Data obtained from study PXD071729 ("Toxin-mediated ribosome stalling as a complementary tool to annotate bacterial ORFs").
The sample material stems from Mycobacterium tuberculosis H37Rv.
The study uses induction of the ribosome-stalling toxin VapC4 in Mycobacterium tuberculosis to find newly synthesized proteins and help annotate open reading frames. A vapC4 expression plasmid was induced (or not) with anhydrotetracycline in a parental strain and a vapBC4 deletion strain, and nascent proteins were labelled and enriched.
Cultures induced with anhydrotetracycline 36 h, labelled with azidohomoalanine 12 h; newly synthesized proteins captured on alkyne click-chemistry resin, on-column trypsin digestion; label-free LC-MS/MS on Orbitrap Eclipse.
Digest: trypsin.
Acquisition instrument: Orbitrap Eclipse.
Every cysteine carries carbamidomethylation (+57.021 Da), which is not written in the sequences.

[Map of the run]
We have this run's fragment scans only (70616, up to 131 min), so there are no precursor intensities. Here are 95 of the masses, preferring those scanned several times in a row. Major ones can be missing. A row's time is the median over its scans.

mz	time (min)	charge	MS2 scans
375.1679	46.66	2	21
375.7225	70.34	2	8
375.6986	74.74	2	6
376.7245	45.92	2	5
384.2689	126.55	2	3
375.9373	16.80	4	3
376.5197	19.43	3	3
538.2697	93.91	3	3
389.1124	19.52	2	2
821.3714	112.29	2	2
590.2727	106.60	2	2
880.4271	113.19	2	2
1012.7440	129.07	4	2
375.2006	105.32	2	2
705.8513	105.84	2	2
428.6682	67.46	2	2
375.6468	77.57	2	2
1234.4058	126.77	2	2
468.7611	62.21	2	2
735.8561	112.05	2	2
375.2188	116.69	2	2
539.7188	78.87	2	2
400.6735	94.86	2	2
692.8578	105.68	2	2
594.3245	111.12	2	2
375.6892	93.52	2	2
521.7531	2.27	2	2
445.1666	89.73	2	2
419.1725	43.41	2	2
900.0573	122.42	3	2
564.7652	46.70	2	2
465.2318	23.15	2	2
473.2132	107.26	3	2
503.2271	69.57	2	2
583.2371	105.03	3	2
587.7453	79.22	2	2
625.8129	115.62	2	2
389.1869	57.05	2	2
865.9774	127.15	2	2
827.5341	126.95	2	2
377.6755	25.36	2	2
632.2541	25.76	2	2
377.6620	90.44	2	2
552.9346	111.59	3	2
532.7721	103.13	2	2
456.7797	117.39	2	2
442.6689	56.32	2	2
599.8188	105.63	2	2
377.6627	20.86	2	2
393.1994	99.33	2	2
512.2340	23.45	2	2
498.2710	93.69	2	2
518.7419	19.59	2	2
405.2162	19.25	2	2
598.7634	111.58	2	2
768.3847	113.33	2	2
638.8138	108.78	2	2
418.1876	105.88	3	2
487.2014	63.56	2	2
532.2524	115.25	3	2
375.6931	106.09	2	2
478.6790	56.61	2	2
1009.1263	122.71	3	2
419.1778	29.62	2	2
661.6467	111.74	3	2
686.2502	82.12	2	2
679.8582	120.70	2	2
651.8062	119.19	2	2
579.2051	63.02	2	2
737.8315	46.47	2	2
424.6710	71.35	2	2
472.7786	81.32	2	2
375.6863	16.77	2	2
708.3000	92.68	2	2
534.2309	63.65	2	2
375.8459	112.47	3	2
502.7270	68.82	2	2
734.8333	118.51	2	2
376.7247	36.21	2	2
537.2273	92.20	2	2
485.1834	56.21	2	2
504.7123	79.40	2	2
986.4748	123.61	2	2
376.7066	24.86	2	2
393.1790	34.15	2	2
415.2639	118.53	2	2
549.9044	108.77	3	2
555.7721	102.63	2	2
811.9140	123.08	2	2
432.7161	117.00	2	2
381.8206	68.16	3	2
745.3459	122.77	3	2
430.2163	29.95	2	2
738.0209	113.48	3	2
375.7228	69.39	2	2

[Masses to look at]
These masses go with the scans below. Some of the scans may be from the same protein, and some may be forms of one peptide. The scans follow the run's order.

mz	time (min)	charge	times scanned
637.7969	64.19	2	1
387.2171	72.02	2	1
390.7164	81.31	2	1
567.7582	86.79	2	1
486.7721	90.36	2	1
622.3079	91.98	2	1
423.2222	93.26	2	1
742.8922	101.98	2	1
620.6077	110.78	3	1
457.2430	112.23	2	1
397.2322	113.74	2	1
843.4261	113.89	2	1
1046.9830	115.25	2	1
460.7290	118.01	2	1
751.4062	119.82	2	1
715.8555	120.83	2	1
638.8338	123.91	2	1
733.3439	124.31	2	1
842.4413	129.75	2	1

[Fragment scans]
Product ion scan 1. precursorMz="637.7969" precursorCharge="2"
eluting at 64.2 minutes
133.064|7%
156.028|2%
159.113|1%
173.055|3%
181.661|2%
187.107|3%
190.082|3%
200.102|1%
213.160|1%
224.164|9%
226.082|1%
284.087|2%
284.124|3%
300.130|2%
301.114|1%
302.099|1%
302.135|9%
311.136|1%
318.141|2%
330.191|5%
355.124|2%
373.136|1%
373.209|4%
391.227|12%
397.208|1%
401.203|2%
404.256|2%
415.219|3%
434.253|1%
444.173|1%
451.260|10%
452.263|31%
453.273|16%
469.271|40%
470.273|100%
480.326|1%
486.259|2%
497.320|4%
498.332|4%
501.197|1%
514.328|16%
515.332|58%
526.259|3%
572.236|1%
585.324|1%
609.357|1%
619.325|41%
Fragment assignments: 190.082 is y2, 318.141 is y3, 187.107 is b2, 302.135 is b3, 401.203 is b4, 585.324 is b6, 173.055 is y2-NH3, 300.130 is y3-H2O, 301.114 is y3-NH3, 501.197 is y5-NH3, 284.124 is b3-H2O, 159.113 is a2, 373.209 is a4
Putative IDs:
1. VSDVLAGDEAQNG	fairly high, 90%
From: Exodeoxyribonuclease 7 small subunit (xseB, P9WF29)

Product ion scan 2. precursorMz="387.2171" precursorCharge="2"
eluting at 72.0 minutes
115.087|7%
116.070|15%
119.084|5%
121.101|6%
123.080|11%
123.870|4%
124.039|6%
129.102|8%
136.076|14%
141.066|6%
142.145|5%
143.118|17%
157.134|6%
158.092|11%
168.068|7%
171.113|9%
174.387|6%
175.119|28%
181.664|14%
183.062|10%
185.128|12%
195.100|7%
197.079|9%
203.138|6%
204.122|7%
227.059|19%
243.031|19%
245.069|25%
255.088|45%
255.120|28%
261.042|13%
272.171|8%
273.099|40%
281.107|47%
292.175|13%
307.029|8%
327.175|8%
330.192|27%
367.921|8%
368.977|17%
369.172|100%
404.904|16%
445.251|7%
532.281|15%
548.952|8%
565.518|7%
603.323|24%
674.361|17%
Fragment assignments: 175.119 is y1, 445.251 is y4, 532.281 is y5, 603.323 is y6, 674.361 is y7, 171.113 is b2, 158.092 is y1-NH3, 143.118 is a2
Putative IDs:
1. VAASGVNR	high, 99%
From: Probable oxidoreductase (Rv3777, P72043)

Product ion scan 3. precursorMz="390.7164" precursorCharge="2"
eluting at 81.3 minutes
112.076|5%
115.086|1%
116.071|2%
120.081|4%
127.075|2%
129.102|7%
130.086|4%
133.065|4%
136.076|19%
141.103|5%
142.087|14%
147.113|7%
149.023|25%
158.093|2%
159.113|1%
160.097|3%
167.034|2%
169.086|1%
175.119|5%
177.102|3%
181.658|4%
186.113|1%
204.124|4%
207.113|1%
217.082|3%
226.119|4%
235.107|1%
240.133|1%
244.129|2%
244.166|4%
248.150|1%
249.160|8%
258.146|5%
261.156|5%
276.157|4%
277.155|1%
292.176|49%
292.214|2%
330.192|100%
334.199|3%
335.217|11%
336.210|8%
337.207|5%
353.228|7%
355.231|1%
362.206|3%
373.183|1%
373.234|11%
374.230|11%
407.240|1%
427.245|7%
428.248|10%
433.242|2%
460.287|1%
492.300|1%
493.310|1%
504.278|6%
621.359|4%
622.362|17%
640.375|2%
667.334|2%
Fragment assignments: 147.113 is y1, 261.156 is y2, 362.206 is y3, 433.242 is y4, 504.278 is y5, 277.155 is b2, 129.102 is y1-H2O, 130.086 is y1-NH3, 244.129 is y2-NH3, 249.160 is a2, 136.076 is immonium Y
Putative IDs:
1. LYAATNK	fairly high, 90%
From: Probable transcriptional regulatory protein (Probably TetR-family) (Rv3295, P96900)

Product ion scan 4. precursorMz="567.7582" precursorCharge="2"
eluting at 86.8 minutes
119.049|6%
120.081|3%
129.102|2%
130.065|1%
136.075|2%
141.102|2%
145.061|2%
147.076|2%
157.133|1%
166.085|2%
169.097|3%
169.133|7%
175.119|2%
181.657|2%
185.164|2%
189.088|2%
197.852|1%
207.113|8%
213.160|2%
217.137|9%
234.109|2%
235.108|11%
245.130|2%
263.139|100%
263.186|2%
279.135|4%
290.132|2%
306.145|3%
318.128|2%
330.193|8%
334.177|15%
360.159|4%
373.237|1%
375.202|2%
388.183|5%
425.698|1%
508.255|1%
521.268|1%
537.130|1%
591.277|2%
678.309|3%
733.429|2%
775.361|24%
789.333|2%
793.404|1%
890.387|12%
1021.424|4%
Fragment assignments: 175.119 is y1, 375.202 is y3, 591.277 is y5, 678.309 is y6, 775.361 is y7, 388.183 is y7++, 890.387 is y8, 1021.424 is y9, 245.130 is b2, 360.159 is b3, 217.137 is a2
Putative IDs:
1. IMDPSTDAER	high, 99%
From: Probable transcriptional regulatory protein (Probably TetR-family) (Rv3295, P96900)

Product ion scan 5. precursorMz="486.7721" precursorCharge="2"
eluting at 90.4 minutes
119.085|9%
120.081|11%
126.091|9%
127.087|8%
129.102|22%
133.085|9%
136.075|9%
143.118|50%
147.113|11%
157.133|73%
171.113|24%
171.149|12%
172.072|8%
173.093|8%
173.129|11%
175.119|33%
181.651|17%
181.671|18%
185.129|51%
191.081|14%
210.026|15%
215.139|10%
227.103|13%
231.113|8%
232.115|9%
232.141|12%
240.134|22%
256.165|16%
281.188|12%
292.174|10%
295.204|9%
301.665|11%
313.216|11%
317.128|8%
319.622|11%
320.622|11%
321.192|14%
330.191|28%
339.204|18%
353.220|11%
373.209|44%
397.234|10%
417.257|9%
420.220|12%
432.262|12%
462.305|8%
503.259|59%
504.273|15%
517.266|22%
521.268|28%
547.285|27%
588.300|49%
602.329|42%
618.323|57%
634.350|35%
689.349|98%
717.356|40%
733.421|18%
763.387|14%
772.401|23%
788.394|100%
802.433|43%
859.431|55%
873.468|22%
Fragment assignments: 147.113 is y1, 373.209 is y3, 517.266 is y5, 588.300 is y6, 689.349 is y7, 802.433 is y8, 873.468 is y9, 171.113 is b2, 129.102 is y1-H2O, 143.118 is a2
Putative IDs:
1. VAITAGSPEK	high, 99%
From: Probable oxidoreductase (Rv3777, P72043)

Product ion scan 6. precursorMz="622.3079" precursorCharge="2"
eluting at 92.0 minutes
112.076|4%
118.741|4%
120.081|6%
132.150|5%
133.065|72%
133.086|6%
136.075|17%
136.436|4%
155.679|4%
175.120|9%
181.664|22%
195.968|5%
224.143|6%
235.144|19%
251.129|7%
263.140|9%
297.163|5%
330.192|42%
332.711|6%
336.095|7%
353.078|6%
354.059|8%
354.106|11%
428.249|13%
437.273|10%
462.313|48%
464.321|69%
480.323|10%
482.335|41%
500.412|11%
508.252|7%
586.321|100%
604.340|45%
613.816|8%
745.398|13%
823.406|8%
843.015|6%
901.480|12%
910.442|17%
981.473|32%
Fragment assignments: 175.120 is y1, 823.406 is y8, 910.442 is y9, 981.473 is y10, 263.140 is b2, 235.144 is a2, 136.075 is immonium Y
Putative IDs:
1. YVASNAAYSAAR	medium, 70%
From: Thymidylate kinase (tmk, P9WKE1), if the peptide is right

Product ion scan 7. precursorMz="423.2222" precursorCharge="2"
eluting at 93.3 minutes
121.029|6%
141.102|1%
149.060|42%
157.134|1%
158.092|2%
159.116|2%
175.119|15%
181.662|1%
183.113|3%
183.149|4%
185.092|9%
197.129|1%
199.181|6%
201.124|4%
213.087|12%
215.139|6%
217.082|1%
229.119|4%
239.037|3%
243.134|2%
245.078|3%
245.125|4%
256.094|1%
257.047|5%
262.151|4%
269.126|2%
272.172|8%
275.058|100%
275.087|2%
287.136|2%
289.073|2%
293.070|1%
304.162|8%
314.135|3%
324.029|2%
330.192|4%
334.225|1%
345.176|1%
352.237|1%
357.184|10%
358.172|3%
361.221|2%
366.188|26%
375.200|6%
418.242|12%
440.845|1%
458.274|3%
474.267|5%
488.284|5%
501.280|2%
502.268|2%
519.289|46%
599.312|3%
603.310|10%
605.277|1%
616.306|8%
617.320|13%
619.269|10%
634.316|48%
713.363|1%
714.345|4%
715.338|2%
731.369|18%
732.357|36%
Fragment assignments: 175.119 is y1, 304.162 is y2, 375.200 is y3, 488.284 is y4, 617.320 is y5, 732.357 is y6, 229.119 is b2, 158.092 is y1-NH3, 287.136 is y2-NH3, 358.172 is y3-NH3, 599.312 is y5-H2O, 714.345 is y6-H2O, 201.124 is a2
Putative IDs:
1. IDEIAER	fairly high, 90%
2. LDELAER	very low, 10%
These differ only by I and L, which have the same mass.
From: Probable transcriptional regulatory protein (Probably TetR-family) (Rv3295, P96900)
Likely co-fragmented peptide: LPDTGVSR/2 at m/z 422.73, with 262.151 is y2, 361.221 is y3, 418.242 is y4, 519.289 is y5, 634.316 is y6, 731.369 is y7

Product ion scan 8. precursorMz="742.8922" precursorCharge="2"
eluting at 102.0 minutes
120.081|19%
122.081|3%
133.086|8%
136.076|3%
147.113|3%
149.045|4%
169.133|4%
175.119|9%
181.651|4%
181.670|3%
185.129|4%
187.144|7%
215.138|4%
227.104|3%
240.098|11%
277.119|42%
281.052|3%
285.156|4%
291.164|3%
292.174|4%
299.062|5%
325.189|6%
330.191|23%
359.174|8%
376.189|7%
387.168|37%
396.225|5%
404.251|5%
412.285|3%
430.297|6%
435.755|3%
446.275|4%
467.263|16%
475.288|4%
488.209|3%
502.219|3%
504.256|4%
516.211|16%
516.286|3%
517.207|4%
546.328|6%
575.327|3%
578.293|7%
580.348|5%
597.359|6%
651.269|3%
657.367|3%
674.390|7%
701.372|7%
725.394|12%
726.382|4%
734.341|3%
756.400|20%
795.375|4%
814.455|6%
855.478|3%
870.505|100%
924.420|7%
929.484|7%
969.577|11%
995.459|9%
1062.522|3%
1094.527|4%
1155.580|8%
Fragment assignments: 147.113 is y1, 291.164 is y3, 404.251 is y4, 475.288 is y5, 546.328 is y6, 674.390 is y7, 870.505 is y9, 435.755 is y9++, 969.577 is y10, 240.098 is b2, 387.168 is b3, 516.211 is b4, 359.174 is a3, 185.129 is internal AI, 277.119 is internal FE, 325.189 is internal PVQ, 376.189 is internal FEV, 396.225 is internal PVQA, 467.263 is internal PVQAA, 580.348 is internal PVQAAI, 120.081 is immonium F
Putative IDs:
1. [-17.0265]-QQFEVPVQAAIGSK	high, 99%
From: Elongation factor 4 (lepA, P9WK97)

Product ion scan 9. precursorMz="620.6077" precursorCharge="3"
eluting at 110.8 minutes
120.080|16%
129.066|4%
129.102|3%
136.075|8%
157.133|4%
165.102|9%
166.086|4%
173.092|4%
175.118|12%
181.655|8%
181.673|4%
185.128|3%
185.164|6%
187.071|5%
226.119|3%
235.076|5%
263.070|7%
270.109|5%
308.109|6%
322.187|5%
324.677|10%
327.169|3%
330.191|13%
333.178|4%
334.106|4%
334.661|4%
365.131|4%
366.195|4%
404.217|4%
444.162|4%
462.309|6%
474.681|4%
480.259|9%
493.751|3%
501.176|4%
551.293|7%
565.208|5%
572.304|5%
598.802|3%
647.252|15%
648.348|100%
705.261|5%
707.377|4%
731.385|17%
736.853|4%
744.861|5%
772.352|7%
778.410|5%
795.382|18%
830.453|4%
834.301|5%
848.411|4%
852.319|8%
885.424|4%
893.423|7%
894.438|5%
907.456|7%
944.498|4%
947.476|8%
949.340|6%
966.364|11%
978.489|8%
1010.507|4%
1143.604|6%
Fragment assignments: 175.118 is y1, 322.187 is y2, 480.259 is y4, 551.293 is y5, 648.348 is y6, 324.677 is y6++, 795.382 is y7, 308.109 is b2, 365.131 is b3, 565.208 is b5, 852.319 is b8, 966.364 is b9, 731.385 is y7-CH4SO, 830.453 is y8-CH4SO, 944.498 is y9-CH4SO, 705.261 is b7-H2O, 834.301 is b8-H2O, 949.340 is b9-NH3, 129.066 is internal GA, 187.071 is internal EG, 327.169 is internal PASA, 120.080 is immonium F
Putative IDs:
1. FCGAEGTENVM[+15.9949]PASAFR	high, 99%
From: Thiol peroxidase (tpx, P9WG35)

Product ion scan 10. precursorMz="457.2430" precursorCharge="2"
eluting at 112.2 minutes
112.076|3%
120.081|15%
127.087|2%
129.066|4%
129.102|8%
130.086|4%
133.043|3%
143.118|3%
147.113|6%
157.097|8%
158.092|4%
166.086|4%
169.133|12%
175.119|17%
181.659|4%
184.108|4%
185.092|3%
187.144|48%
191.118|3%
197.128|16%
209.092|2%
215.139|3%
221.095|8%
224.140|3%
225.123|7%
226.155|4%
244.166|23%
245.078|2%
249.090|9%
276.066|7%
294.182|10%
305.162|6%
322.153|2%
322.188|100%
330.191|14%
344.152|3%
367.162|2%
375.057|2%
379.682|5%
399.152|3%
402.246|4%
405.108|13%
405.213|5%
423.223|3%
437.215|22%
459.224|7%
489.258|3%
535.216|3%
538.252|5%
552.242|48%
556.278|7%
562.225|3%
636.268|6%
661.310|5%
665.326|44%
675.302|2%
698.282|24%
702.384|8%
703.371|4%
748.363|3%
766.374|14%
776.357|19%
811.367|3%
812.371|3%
Fragment assignments: 147.113 is y1, 244.166 is y2, 702.384 is y6, 129.102 is y1-H2O, 130.086 is y1-NH3, 226.155 is y2-H2O, 184.108 is a2, 120.081 is immonium F
Putative IDs:
1. NPPVFDPK	fairly high, 90%
From: Broad-specificity linear acyl-CoA dehydrogenase FadE5 (fadE5, O53666)

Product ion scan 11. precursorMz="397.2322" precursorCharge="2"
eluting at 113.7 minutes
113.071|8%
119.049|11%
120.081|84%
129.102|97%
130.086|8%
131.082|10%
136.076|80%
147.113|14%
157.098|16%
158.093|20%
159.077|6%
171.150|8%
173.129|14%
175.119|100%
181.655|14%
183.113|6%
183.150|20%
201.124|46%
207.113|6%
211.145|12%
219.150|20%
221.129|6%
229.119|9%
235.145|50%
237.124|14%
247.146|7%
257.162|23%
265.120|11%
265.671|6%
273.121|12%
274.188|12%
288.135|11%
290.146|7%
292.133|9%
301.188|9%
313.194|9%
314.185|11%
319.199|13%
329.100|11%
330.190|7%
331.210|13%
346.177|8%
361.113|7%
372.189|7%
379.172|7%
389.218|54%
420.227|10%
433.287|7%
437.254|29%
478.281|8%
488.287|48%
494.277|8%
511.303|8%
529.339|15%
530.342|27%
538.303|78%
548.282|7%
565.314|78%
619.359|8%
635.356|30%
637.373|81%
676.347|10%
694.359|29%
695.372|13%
Fragment assignments: 175.119 is y1, 274.188 is y2, 437.254 is y3, 538.303 is y4, 637.373 is y5, 157.098 is b2, 158.093 is y1-NH3, 257.162 is y2-NH3, 420.227 is y3-NH3, 619.359 is y5-H2O, 129.102 is a2, 136.076 is immonium Y
Putative IDs:
1. GVVTYVR	high, 99%
From: Elongation factor 4 (lepA, P9WK97)

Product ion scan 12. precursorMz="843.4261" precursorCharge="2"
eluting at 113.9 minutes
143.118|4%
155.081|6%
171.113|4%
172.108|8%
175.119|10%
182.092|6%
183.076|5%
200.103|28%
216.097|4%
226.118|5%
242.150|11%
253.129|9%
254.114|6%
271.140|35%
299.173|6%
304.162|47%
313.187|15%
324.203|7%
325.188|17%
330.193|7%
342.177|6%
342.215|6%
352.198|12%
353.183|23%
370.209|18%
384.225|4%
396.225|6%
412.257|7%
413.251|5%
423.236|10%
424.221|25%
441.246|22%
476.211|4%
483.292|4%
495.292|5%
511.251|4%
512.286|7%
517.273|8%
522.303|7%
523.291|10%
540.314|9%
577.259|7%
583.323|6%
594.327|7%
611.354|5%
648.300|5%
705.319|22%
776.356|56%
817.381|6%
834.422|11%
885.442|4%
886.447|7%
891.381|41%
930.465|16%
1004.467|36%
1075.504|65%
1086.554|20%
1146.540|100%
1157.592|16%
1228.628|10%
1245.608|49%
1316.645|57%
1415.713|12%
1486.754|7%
Fragment assignments: 175.119 is y1, 304.162 is y2, 476.211 is y4, 577.259 is y5, 648.300 is y6, 705.319 is y7, 776.356 is y8, 891.381 is y9, 1004.467 is y10, 1075.504 is y11, 1146.540 is y12, 1245.608 is y13, 1316.645 is y14, 1415.713 is y15, 1486.754 is y16, 200.103 is b2, 271.140 is b3, 370.209 is b4, 441.246 is b5, 540.314 is b6, 611.354 is b7, 182.092 is b2-H2O, 183.076 is b2-NH3, 253.129 is b3-H2O, 254.114 is b3-NH3, 352.198 is b4-H2O, 353.183 is b4-NH3, 423.236 is b5-H2O, 424.221 is b5-NH3, 522.303 is b6-H2O, 523.291 is b6-NH3, 594.327 is b7-NH3, 172.108 is a2, 342.215 is a4, 413.251 is a5, 834.422 is p-H2O++, 143.118 is internal AV-CO, 171.113 is internal AV, 242.150 is internal AAV, 313.187 is internal AAVA
Putative IDs:
1. QAAVAVAALDAGATGDER	high, 99%
From: Broad-specificity linear acyl-CoA dehydrogenase FadE5 (fadE5, O53666)

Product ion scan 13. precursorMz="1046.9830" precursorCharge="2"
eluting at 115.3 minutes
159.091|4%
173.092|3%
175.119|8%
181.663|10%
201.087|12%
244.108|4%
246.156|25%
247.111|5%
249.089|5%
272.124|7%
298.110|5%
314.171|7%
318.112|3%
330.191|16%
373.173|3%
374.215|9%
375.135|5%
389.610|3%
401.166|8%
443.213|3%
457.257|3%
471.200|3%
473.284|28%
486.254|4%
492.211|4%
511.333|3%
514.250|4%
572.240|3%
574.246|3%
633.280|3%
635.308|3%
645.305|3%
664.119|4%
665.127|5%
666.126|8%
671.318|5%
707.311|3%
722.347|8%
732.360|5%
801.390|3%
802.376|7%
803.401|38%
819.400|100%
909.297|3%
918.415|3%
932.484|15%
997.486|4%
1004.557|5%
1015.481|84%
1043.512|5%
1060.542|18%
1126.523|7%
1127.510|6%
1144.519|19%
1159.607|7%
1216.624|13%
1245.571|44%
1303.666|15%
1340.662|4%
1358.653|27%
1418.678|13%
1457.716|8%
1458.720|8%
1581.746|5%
Fragment assignments: 175.119 is y1, 246.156 is y2, 374.215 is y4, 473.284 is y5, 732.360 is y8, 803.401 is y9, 1015.481 is y11, 1144.519 is y12, 1245.571 is y13, 1358.653 is y14, 1457.716 is y15, 244.108 is b2, 671.318 is y14-NH3++, 471.200 is b5-H2O, 247.111 is internal M[+15.9949]V, 249.089 is internal TM[+15.9949], 272.124 is internal DVG, 159.091 is immonium W, 1458.720 is y15 isotope
Putative IDs:
1. GWGSTM[+15.9949]VLTEPDAGSDVGAAR	high, 99%
From: Broad-specificity linear acyl-CoA dehydrogenase FadE5 (fadE5, O53666)

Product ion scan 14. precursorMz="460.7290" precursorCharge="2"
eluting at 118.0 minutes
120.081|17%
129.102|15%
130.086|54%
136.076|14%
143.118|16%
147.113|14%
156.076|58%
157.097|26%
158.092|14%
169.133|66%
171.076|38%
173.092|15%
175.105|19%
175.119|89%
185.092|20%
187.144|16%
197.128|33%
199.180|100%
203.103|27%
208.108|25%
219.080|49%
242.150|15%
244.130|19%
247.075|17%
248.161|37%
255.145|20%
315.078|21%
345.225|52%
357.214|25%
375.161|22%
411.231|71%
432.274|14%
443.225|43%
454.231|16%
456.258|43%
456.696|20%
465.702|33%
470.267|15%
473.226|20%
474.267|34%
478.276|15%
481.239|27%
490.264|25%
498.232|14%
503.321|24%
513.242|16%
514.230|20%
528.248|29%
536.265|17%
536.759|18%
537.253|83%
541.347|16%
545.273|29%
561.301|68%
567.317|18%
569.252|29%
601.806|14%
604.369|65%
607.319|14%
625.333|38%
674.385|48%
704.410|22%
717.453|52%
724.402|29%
Fragment assignments: 175.119 is y1, 490.264 is y4, 561.301 is y5, 674.385 is y6, 247.075 is b2, 158.092 is y1-NH3, 219.080 is a2
Putative IDs:
1. DMLAEVSR	high, 98%
From: Broad-specificity linear acyl-CoA dehydrogenase FadE5 (fadE5, O53666)

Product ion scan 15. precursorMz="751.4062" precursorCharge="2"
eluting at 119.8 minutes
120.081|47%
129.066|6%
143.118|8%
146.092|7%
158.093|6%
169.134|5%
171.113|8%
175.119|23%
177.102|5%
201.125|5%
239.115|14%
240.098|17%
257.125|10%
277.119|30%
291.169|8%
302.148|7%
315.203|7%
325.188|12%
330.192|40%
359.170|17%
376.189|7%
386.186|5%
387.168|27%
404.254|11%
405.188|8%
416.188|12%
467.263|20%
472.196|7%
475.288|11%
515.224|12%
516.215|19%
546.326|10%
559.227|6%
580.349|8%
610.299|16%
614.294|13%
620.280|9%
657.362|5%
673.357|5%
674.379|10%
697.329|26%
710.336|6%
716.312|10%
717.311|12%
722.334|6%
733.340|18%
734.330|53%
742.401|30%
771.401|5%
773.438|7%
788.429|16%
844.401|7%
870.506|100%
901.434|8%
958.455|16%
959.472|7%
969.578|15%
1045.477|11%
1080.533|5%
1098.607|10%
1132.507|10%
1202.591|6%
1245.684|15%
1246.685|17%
Compared with scan 8, this peptide measures about 17.03 Da heavier. Recurring here: that scan's y3, y4, y5, y6, y7, y9 and y10. Shifted by that mass: that scan's b2 to 257.125.
Fragment assignments: 291.169 is y3, 404.254 is y4, 475.288 is y5, 546.326 is y6, 674.379 is y7, 773.438 is y8, 870.506 is y9, 969.578 is y10, 1098.607 is y11, 1245.684 is y12, 257.125 is b2, 657.362 is y7-NH3, 239.115 is b2-H2O, 240.098 is b2-NH3, 386.186 is b3-H2O, 387.168 is b3-NH3, 515.224 is b4-H2O, 516.215 is b4-NH3, 614.294 is b5-H2O, 1080.533 is b10-H2O, 742.401 is p-H2O++, 143.118 is internal IG-CO, 171.113 is internal IG, 277.119 is internal FE, 325.188 is internal PVQ, 376.189 is internal FEV, 467.263 is internal PVQAA, 580.349 is internal PVQAAI, 120.081 is immonium F, 1246.685 is y12 isotope
Putative IDs:
1. QQFEVPVQAAIGSK	high, 99%
From: Elongation factor 4 (lepA, P9WK97)

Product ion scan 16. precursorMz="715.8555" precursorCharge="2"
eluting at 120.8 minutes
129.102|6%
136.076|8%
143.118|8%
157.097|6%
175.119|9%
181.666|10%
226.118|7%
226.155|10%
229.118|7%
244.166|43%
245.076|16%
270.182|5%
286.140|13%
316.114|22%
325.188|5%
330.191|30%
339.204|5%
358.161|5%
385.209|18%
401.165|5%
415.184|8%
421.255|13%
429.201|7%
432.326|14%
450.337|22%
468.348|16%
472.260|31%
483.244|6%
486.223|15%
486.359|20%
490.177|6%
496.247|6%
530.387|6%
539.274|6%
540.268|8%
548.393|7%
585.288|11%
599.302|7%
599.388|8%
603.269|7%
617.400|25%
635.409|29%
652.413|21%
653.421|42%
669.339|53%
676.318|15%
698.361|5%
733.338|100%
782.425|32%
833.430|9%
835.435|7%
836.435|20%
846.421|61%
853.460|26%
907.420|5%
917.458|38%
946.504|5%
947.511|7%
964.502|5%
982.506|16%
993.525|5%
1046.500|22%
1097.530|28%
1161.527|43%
Fragment assignments: 244.166 is y2, 472.260 is y4, 676.318 is y6, 733.338 is y7, 846.421 is y8, 917.458 is y9, 1046.500 is y10, 1161.527 is y11, 157.097 is b2, 270.182 is b3, 385.209 is b4, 585.288 is b6, 226.155 is y2-H2O, 669.339 is y7-CH4SO, 782.425 is y8-CH4SO, 853.460 is y9-CH4SO, 982.506 is y10-CH4SO, 1097.530 is y11-CH4SO, 129.102 is a2, 286.140 is internal GID, 316.114 is internal DEA, 358.161 is internal IDE, 415.184 is internal GIDE, 429.201 is internal IDEA
Putative IDs:
1. VGIDEALGGM[+15.9949]PMPK	high, 98%
From: Broad-specificity linear acyl-CoA dehydrogenase FadE5 (fadE5, O53666)

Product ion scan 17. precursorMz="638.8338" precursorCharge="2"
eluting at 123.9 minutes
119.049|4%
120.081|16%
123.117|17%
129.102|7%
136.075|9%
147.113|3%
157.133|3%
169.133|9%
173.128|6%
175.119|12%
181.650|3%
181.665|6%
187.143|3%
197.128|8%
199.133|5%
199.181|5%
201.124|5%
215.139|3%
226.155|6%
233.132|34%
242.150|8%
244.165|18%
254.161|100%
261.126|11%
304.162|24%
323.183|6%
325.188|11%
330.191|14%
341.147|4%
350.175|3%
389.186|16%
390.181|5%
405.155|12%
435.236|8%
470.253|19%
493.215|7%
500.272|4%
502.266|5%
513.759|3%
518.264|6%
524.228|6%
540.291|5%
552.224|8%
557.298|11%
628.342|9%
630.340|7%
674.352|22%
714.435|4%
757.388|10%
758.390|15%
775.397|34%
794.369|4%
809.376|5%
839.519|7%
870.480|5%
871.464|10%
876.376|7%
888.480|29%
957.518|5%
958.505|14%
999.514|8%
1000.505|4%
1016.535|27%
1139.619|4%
Fragment assignments: 175.119 is y1, 304.162 is y2, 518.264 is y4, 674.352 is y6, 775.397 is y7, 888.480 is y8, 1016.535 is y9, 261.126 is b2, 389.186 is b3, 502.266 is b4, 757.388 is y7-H2O, 870.480 is y8-H2O, 871.464 is y8-NH3, 999.514 is y9-NH3, 197.128 is b2-CH4SO, 325.188 is b3-CH4SO, 233.132 is a2
Putative IDs:
1. M[+15.9949]LQLTGVVDER	high, 99%
From: Elongation factor 4 (lepA, P9WK97)

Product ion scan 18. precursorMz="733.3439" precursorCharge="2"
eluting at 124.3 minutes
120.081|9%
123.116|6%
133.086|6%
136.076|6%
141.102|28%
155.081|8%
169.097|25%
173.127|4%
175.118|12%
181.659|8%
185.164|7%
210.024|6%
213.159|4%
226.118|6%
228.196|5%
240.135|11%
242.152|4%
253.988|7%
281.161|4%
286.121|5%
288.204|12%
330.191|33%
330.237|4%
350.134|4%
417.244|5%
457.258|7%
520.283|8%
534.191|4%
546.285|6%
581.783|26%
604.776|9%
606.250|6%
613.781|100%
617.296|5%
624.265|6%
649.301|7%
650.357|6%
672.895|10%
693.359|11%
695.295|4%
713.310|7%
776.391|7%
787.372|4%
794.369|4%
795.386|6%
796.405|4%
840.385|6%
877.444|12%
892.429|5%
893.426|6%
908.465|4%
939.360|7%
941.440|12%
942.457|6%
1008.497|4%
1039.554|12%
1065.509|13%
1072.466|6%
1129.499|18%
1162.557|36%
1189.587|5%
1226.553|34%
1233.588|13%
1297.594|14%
Fragment assignments: 175.118 is y1, 288.204 is y2, 417.244 is y3, 546.285 is y4, 693.359 is y5, 840.385 is y6, 941.440 is y7, 1072.466 is y8, 1129.499 is y9, 1226.553 is y10, 613.781 is y10++, 1297.594 is y11, 649.301 is y11++, 169.097 is b2, 240.135 is b3, 776.391 is y6-CH4SO, 877.444 is y7-CH4SO, 1065.509 is y9-CH4SO, 1162.557 is y10-CH4SO, 581.783 is y10-CH4SO++, 604.776 is y10-H2O++, 1233.588 is y11-CH4SO, 617.296 is y11-CH4SO++, 141.102 is a2, 155.081 is internal PG, 226.118 is internal APG, 286.121 is internal PGM, 120.081 is immonium F
Putative IDs:
1. APAPGMTM[+15.9949]FEEIR	high, 99%
From: Probable transcriptional regulatory protein (Probably TetR-family) (Rv3295, P96900)

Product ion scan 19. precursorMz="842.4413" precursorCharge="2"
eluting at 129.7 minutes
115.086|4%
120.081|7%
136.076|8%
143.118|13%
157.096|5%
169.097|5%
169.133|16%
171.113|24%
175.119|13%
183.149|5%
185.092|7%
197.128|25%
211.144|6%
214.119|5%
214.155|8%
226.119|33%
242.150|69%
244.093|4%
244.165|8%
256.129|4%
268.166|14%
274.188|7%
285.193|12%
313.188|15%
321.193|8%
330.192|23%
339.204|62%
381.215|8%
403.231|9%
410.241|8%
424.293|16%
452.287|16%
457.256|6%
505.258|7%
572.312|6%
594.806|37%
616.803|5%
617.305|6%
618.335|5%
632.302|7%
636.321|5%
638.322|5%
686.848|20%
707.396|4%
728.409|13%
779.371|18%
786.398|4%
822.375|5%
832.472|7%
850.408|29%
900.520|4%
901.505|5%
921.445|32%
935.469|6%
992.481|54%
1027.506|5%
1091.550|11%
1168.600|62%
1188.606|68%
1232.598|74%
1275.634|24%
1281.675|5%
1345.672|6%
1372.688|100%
Fragment assignments: 175.119 is y1, 636.321 is y6, 822.375 is y8, 935.469 is y9, 1232.598 is y12, 616.803 is y12++, 1345.672 is y13, 211.144 is b2, 339.204 is b3, 452.287 is b4, 572.312 is y6-CH4SO, 1168.600 is y12-CH4SO, 1281.675 is y13-CH4SO, 321.193 is b3-H2O, 183.149 is a2, 424.293 is a4, 617.305 is y12++ isotope
Putative IDs:
1. LPQIPAELADAM[+15.9949]ATAR	fairly high, 90%
From: Probable transcriptional regulatory protein (Probably TetR-family) (Rv3295, P96900)
Likely co-fragmented peptide: VAAAPSPVAAAFNDEVR/2 at m/z 842.94, with 171.113 is b2, 242.150 is b3, 274.188 is y2, 313.188 is b4, 403.231 is y3, 410.241 is b5, 632.302 is y5, 779.371 is y6, 850.408 is y7, 921.445 is y8, 992.481 is y9, 1091.550 is y10, 1188.606 is y11, 1275.634 is y12, 1372.688 is y13

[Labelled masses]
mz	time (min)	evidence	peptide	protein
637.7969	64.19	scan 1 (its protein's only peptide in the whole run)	VSDVLAGDEAQNG	xseB (rests on one peptide)
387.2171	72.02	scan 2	VAASGVNR	Probable oxidoreductase (P72043)
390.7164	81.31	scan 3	LYAATNK	Probable transcriptional regulatory protein (Probably TetR-family) (P96900)
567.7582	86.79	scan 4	IMDPSTDAER	Probable transcriptional regulatory protein (Probably TetR-family) (P96900)
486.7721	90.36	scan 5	VAITAGSPEK	Probable oxidoreductase (P72043)
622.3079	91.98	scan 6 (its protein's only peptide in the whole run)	YVASNAAYSAAR (uncertain)	tmk, if the peptide is right (rests on one peptide)
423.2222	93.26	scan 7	IDEIAER	Probable transcriptional regulatory protein (Probably TetR-family) (P96900)
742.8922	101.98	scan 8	[-17.0265]-QQFEVPVQAAIGSK	lepA
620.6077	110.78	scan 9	FCGAEGTENVM[+15.9949]PASAFR	tpx
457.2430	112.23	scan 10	NPPVFDPK	fadE5
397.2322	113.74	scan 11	GVVTYVR	lepA
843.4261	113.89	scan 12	QAAVAVAALDAGATGDER	fadE5
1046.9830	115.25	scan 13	GWGSTM[+15.9949]VLTEPDAGSDVGAAR	fadE5
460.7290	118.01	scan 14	DMLAEVSR	fadE5
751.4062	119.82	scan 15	QQFEVPVQAAIGSK	lepA
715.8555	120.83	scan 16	VGIDEALGGM[+15.9949]PMPK	fadE5
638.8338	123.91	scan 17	M[+15.9949]LQLTGVVDER	lepA
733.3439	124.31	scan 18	APAPGMTM[+15.9949]FEEIR	Probable transcriptional regulatory protein (Probably TetR-family) (P96900)
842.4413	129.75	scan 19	LPQIPAELADAM[+15.9949]ATAR	Probable transcriptional regulatory protein (Probably TetR-family) (P96900)

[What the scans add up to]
- Scans 2 and 5: 2 peptides of Probable oxidoreductase (Rv3777, P72043). These scans cover residues 34-41 and 167-176 of its 328 residues.
- Scans 3, 4, 7, 18 and 19: 5 peptides of Probable transcriptional regulatory protein (Probably TetR-family) (Rv3295, P96900). These scans cover residues 35-41, 71-90, 180-189 and 205-220 of its 221 residues.
- Scans 8, 11, 15 and 17: 3 peptides of Elongation factor 4 (lepA, P9WK97). These scans cover residues 72-82, 252-258 and 572-585 of its 653 residues.
- Scans 10, 12, 13, 14 and 16: 5 peptides of Broad-specificity linear acyl-CoA dehydrogenase FadE5 (fadE5, O53666). These scans cover residues 40-47, 63-70, 95-108, 157-177 and 551-568 of its 611 residues.